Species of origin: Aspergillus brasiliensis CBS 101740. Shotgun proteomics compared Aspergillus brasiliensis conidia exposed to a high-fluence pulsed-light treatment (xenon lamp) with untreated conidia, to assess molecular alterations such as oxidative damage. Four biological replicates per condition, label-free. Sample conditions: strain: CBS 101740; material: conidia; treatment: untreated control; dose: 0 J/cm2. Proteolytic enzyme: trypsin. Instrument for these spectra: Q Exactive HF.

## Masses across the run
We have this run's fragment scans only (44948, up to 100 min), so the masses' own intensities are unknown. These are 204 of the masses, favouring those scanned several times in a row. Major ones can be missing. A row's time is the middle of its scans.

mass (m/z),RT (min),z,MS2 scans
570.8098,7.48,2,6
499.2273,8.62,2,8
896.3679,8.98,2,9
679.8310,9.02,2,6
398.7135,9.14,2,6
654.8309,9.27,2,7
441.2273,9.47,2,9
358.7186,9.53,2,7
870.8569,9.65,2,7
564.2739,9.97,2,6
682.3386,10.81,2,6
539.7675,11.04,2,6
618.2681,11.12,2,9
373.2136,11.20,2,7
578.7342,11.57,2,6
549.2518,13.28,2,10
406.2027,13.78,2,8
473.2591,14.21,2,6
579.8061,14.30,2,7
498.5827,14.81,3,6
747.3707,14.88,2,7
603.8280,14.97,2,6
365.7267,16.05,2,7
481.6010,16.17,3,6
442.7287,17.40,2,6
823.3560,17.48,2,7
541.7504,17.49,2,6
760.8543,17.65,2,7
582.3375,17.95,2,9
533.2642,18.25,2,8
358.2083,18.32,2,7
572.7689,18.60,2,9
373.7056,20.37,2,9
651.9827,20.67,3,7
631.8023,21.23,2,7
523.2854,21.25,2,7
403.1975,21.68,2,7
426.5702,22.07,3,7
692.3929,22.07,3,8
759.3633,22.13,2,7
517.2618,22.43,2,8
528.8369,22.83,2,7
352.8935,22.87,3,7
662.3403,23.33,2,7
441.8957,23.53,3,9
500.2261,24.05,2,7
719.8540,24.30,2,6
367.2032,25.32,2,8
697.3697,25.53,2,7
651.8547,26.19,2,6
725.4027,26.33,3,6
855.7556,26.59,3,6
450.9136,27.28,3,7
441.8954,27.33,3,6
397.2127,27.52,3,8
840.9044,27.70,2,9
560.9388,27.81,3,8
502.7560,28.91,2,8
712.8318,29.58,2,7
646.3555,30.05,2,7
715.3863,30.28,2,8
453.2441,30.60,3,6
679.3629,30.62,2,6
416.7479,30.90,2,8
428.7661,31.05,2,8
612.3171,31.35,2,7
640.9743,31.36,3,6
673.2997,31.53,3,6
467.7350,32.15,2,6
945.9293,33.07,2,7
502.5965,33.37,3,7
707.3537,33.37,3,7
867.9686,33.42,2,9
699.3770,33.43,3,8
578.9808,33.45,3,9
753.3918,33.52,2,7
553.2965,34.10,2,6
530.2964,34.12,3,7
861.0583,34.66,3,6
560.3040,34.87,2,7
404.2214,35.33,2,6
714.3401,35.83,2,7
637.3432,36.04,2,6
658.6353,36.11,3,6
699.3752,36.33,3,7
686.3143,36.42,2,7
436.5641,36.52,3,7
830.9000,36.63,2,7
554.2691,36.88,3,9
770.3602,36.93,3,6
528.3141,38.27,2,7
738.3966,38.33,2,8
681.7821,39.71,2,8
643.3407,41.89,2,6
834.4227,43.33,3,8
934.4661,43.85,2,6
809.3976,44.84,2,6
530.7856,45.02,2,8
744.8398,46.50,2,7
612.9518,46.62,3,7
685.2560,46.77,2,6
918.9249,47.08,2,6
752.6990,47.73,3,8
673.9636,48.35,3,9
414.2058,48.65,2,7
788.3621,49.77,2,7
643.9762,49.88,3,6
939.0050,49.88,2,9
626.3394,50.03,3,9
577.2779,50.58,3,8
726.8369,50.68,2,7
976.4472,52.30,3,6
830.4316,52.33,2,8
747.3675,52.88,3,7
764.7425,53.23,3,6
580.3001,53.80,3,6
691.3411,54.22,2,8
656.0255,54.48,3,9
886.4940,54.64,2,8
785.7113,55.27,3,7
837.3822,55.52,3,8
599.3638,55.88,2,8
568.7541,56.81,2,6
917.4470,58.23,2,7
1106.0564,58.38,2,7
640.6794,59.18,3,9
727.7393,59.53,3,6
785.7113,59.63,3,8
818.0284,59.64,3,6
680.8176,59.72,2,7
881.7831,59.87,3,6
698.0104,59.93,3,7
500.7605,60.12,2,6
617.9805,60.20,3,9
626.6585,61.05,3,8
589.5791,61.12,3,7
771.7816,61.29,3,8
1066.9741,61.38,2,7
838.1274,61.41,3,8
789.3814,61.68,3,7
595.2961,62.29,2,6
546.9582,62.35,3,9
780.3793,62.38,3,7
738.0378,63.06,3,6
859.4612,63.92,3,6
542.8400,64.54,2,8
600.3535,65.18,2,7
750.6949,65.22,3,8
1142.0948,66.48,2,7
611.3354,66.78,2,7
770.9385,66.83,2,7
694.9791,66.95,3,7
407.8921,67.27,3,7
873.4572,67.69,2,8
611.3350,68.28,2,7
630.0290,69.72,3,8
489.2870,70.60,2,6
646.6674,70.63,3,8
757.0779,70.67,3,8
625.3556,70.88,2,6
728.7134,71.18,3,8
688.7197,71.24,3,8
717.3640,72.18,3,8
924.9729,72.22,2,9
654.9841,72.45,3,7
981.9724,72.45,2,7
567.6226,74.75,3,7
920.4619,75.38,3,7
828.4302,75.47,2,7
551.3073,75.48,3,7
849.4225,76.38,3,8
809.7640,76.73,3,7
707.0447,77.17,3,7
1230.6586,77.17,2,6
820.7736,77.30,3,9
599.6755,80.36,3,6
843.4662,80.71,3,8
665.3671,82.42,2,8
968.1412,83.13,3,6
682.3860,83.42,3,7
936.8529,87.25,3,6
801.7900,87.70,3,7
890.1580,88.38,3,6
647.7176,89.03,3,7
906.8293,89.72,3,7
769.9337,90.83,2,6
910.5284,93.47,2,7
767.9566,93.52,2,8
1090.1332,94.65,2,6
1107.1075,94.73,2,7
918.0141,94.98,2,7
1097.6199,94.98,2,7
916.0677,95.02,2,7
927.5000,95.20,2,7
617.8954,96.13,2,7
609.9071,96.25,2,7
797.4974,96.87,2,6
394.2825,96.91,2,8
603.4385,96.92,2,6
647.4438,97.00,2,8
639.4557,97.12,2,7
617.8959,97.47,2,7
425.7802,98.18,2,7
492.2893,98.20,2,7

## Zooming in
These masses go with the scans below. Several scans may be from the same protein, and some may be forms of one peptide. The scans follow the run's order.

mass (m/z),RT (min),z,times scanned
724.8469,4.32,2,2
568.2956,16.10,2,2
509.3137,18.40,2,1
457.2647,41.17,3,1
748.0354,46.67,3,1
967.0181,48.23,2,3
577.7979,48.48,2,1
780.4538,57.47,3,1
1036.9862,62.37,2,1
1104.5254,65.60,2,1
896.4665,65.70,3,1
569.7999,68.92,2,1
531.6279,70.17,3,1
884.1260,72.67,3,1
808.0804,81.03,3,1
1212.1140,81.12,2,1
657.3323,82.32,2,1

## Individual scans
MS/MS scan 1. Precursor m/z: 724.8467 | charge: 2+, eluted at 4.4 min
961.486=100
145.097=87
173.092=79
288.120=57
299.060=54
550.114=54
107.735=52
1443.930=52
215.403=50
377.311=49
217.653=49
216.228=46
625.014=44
Putative IDs:
  TADAESENENLKK - 0.90
Protein: Clp R domain-containing protein (ASPBRDRAFT_442369, A0A1L9URA5)
Matched peaks:
a2: 145.097
b2: 173.092
b3: 288.120
y8: 961.486

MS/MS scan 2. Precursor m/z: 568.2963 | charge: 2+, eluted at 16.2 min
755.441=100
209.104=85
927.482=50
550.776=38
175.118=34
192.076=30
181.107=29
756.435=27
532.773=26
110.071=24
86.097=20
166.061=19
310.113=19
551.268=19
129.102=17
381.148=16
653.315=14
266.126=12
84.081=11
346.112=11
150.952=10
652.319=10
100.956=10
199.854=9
Putative IDs:
  AHGDPQLLER - 0.99
Protein: Clp R domain-containing protein (ASPBRDRAFT_442369, A0A1L9URA5)
Matched peaks:
immonium L/I: 86.097
immonium H: 110.071
y1: 175.118
a2: 181.107
b2: 209.104
b3: 266.126
internal HGD: 310.113
b4: 381.148
y9 2+: 532.773
y6: 755.441
y8: 927.482

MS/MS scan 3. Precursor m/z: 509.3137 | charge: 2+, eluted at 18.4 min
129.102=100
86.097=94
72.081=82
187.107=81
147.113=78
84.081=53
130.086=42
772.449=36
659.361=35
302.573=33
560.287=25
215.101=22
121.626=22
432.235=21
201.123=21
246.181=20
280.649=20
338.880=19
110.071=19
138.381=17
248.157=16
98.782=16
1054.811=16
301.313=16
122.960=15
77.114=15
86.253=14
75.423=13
Putative IDs:
  RFQQVLVK - 0.99
Protein: Clp R domain-containing protein (ASPBRDRAFT_442369, A0A1L9URA5)
Matched peaks:
immonium V: 72.081
immonium K-NH3: 84.081
immonium L/I: 86.097
y1-H2O: 129.102
y1-NH3: 130.086
y1: 147.113
y2: 246.181
b4 2+: 280.649
b3: 432.235
b5: 659.361
b6: 772.449

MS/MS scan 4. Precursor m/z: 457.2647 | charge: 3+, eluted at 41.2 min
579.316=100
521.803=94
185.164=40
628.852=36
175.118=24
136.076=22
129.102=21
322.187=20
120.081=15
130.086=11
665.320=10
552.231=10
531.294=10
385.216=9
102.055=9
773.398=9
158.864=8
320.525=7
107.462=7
Putative IDs:
  IVDLRLEEVQR - 0.99
Protein: Clp R domain-containing protein (ASPBRDRAFT_442369, A0A1L9URA5)
Matched peaks:
immonium E: 102.055
y1: 175.118
a2: 185.164
y3-NH3: 385.216
y8 2+: 521.803
y4: 531.294
y9 2+: 579.316
y10 2+: 628.852

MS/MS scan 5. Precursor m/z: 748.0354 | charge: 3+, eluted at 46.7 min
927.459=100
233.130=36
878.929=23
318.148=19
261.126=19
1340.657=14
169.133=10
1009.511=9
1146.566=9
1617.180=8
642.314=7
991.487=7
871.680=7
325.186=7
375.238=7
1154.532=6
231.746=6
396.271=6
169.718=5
Putative IDs:
  M[Oxidation]IGAPPGYVGHDAGGQLTESLR - 0.90
Protein: Clp R domain-containing protein (ASPBRDRAFT_442369, A0A1L9URA5)
Matched peaks:
a2: 233.130
b2: 261.126
b3: 318.148
b4-CH4SO: 325.186
y3: 375.238
y12 2+: 642.314
y17 2+: 878.929
y18 2+: 927.459
y20 2+: 991.487
y11: 1146.566
y13: 1340.657

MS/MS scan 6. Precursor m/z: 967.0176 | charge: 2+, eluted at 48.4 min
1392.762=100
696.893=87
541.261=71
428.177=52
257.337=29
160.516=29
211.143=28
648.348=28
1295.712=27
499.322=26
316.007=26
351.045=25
Putative IDs:
  LPSQDPPPETVSVSPALAK - 0.60
Protein: Clp R domain-containing protein (ASPBRDRAFT_442369, A0A1L9URA5), if the peptide is right
Matched peaks:
b2: 211.143
internal PSQD: 428.177
y5: 499.322
b5: 541.261
y14 2+: 696.893
y13: 1295.712
y14: 1392.762

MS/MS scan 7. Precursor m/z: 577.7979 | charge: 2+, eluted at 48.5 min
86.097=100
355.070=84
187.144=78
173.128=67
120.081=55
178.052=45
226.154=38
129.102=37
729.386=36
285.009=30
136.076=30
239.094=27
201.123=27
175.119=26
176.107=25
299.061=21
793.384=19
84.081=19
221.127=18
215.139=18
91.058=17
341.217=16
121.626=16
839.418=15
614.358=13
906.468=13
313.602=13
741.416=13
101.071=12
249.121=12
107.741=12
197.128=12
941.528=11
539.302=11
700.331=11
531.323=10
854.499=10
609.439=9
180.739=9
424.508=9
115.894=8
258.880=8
Putative IDs:
  FTIDM[Oxidation]TALAR - 0.90
Protein: Clp R domain-containing protein (ASPBRDRAFT_442369, A0A1L9URA5)
Matched peaks:
immonium L/I: 86.097
immonium F: 120.081
y1: 175.119
a2: 221.127
b2: 249.121
y5: 531.323
y6-CH4SO: 614.358
y7-CH4SO: 729.386
y7: 793.384
y8: 906.468

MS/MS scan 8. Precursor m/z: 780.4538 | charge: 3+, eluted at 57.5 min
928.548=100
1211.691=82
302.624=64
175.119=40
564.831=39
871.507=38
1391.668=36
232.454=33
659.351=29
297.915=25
Putative IDs:
  RFQQVLVKEPSVPETISILR - 0.90
Protein: Clp R domain-containing protein (ASPBRDRAFT_442369, A0A1L9URA5)
Matched peaks:
y1: 175.119
b9 2+: 564.831
b5: 659.351
b7: 871.507
y8: 928.548
y11: 1211.691

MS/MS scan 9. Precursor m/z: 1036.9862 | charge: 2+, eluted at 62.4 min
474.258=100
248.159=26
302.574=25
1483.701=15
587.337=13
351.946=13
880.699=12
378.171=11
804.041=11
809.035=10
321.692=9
Putative IDs:
  SGDTQTAADLEYYAIPETK - 0.60
Protein: Clp R domain-containing protein (ASPBRDRAFT_442369, A0A1L9URA5), if the peptide is right
Matched peaks:
y2: 248.159
y4: 474.258
y5: 587.337

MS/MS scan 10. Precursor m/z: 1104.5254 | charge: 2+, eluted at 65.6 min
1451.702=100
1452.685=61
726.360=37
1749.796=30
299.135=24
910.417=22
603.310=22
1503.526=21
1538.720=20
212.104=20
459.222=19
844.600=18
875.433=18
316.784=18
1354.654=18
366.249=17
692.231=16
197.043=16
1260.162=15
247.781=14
Putative IDs:
  SGLSNPNSPPSFLFC[Carbamidomethyl]GPSGTGK - 0.90
Protein: Clp R domain-containing protein (ASPBRDRAFT_442369, A0A1L9URA5)
Matched peaks:
internal NP: 212.104
internal SNP: 299.135
b5: 459.222
y7: 603.310
y14 2+: 726.360
y17 2+: 875.433
y9: 910.417
y13: 1354.654
y14: 1451.702
y15: 1538.720
y17: 1749.796

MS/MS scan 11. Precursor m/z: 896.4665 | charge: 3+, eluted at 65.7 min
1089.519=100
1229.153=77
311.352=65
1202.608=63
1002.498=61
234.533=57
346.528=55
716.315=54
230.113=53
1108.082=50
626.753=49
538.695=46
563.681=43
Putative IDs:
  TQKDSYVAIDHLILSAAQDSQVQR picked at isotope +1 - 0.60
Protein: Clp R domain-containing protein (ASPBRDRAFT_442369, A0A1L9URA5), if the peptide is right
Matched peaks:
b2: 230.113
y9: 1002.498
y10: 1089.519
y11: 1202.608
y22 2+: 1229.153

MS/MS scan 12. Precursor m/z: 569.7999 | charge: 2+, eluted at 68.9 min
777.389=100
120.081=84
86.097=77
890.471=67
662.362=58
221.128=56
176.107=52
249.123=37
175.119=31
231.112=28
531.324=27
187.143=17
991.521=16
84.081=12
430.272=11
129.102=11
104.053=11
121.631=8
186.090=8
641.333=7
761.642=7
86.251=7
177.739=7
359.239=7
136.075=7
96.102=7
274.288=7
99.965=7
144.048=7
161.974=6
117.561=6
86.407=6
Compared with scan 7, this peptide measures about 16.00 Da lighter. Shared peaks include that scan's b2, y1 and y5. Moved by the same mass: that scan's y7 to 777.389, y8 to 890.471.
Putative IDs:
  FTIDMTALAR - 0.99
Protein: Clp R domain-containing protein (ASPBRDRAFT_442369, A0A1L9URA5)
Matched peaks:
immonium L/I: 86.097
immonium M: 104.053
immonium F: 120.081
y1: 175.119
a2: 221.128
b2-H2O: 231.112
b2: 249.123
y3: 359.239
y4: 430.272
y5: 531.324
y6: 662.362
y7: 777.389
y8: 890.471
y9: 991.521

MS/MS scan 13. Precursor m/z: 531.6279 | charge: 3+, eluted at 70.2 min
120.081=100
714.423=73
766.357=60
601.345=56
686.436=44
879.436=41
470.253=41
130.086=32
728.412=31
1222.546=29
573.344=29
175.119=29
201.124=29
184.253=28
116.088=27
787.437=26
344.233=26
Putative IDs:
  RPFSILLFDEVEK - 0.90
Protein: Clp R domain-containing protein (ASPBRDRAFT_442369, A0A1L9URA5)
Matched peaks:
immonium F: 120.081
y1-NH3: 130.086
internal SI: 201.124
b4-H2O: 470.253
b5: 601.345
a6: 686.436
b6: 714.423
y6: 766.357
y7: 879.436

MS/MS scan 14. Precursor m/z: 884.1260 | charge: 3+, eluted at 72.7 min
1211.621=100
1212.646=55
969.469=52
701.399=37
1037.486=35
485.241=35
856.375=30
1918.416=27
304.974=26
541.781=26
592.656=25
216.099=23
Putative IDs:
  ARQGDAGEALLADAVGPDQINEIVAR picked at isotope +1 - 0.60
Protein: Clp R domain-containing protein (ASPBRDRAFT_442369, A0A1L9URA5), if the peptide is right
Matched peaks:
b10 2+: 485.241
b11 2+: 541.781
y6: 701.399
b9: 856.375
b10: 969.469
y11: 1211.621

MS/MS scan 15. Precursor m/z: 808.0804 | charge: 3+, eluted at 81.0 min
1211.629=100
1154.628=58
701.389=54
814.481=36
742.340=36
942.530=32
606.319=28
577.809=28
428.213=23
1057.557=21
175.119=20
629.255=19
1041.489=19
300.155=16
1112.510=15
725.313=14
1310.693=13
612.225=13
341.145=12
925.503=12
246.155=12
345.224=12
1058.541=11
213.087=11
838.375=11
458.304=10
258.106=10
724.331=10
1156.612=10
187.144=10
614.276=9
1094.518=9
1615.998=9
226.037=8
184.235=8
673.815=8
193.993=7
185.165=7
Putative IDs:
  QGDAGEALLADAVGPDQINEIVAR - 0.99
Protein: Clp R domain-containing protein (ASPBRDRAFT_442369, A0A1L9URA5)
Matched peaks:
y1: 175.119
internal PD: 213.087
y2: 246.155
internal AGE: 258.106
internal LAD: 300.155
internal PDQ: 341.145
y3: 345.224
y4: 458.304
y10 2+: 577.809
y11 2+: 606.319
b7-NH3: 612.225
b7: 629.255
y6: 701.389
b8-H2O: 724.331
b8-NH3: 725.313
b8: 742.340
y7: 814.481
y8-NH3: 925.503
y8: 942.530
b11: 1041.489
y9: 1057.557
b12-H2O: 1094.518
b12: 1112.510
y10: 1154.628
y11: 1211.629
y12: 1310.693

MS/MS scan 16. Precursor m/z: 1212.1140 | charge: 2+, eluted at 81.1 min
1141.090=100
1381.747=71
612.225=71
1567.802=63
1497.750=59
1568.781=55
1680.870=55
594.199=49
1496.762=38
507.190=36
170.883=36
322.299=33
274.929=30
Putative IDs:
  QGDAGEALLADAVGPDQINEIVAR picked at isotope +1 - 0.60
Protein: Clp R domain-containing protein (ASPBRDRAFT_442369, A0A1L9URA5), if the peptide is right
Matched peaks:
b7-NH3: 612.225
y13: 1381.747
y14: 1496.762
y15: 1567.802
y16: 1680.870

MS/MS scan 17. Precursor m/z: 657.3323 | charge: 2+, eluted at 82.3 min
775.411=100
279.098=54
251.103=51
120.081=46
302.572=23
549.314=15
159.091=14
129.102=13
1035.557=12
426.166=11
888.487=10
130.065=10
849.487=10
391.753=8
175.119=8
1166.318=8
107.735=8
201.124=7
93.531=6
Putative IDs:
  DYFLPEFLNR - 0.99
Protein: Clp R domain-containing protein (ASPBRDRAFT_442369, A0A1L9URA5)
Matched peaks:
immonium F: 120.081
y1: 175.119
a2: 251.103
b2: 279.098
b3: 426.166
y4: 549.314
y6: 775.411
y7: 888.487
y8: 1035.557

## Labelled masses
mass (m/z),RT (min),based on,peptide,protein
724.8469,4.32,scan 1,TADAESENENLKK,Clp R domain-containing protein (A0A1L9URA5)
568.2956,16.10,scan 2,AHGDPQLLER,Clp R domain-containing protein (A0A1L9URA5)
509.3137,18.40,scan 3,RFQQVLVK,Clp R domain-containing protein (A0A1L9URA5)
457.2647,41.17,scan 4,IVDLRLEEVQR,Clp R domain-containing protein (A0A1L9URA5)
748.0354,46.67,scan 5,M[Oxidation]IGAPPGYVGHDAGGQLTESLR,Clp R domain-containing protein (A0A1L9URA5)
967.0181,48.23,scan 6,LPSQDPPPETVSVSPALAK (uncertain),"Clp R domain-containing protein (A0A1L9URA5), if the peptide is right"
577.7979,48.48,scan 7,FTIDM[Oxidation]TALAR,Clp R domain-containing protein (A0A1L9URA5)
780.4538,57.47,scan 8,RFQQVLVKEPSVPETISILR,Clp R domain-containing protein (A0A1L9URA5)
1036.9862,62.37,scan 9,SGDTQTAADLEYYAIPETK (uncertain),"Clp R domain-containing protein (A0A1L9URA5), if the peptide is right"
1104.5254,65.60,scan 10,SGLSNPNSPPSFLFC[Carbamidomethyl]GPSGTGK,Clp R domain-containing protein (A0A1L9URA5)
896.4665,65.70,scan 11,TQKDSYVAIDHLILSAAQDSQVQR picked at isotope +1 (uncertain),"Clp R domain-containing protein (A0A1L9URA5), if the peptide is right"
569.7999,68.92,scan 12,FTIDMTALAR,Clp R domain-containing protein (A0A1L9URA5)
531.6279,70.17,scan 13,RPFSILLFDEVEK,Clp R domain-containing protein (A0A1L9URA5)
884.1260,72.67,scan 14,ARQGDAGEALLADAVGPDQINEIVAR picked at isotope +1 (uncertain),"Clp R domain-containing protein (A0A1L9URA5), if the peptide is right"
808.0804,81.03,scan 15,QGDAGEALLADAVGPDQINEIVAR,Clp R domain-containing protein (A0A1L9URA5)
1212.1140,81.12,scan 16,QGDAGEALLADAVGPDQINEIVAR picked at isotope +1 (uncertain),"Clp R domain-containing protein (A0A1L9URA5), if the peptide is right"
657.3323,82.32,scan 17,DYFLPEFLNR,Clp R domain-containing protein (A0A1L9URA5)

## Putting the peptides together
- Scans 1, 2, 3, 4, 5, 7, 8, 10, 12, 13, 15 and 17: 11 peptides of Clp R domain-containing protein (ASPBRDRAFT_442369, A0A1L9URA5). These scans cover residues 72-81, 172-194, 354-373, 553-576, 623-644, 679-700, 702-714, 782-791 and 809-819 of its 929 residues. Scans 6, 9, 11, 14 and 16 may belong here too.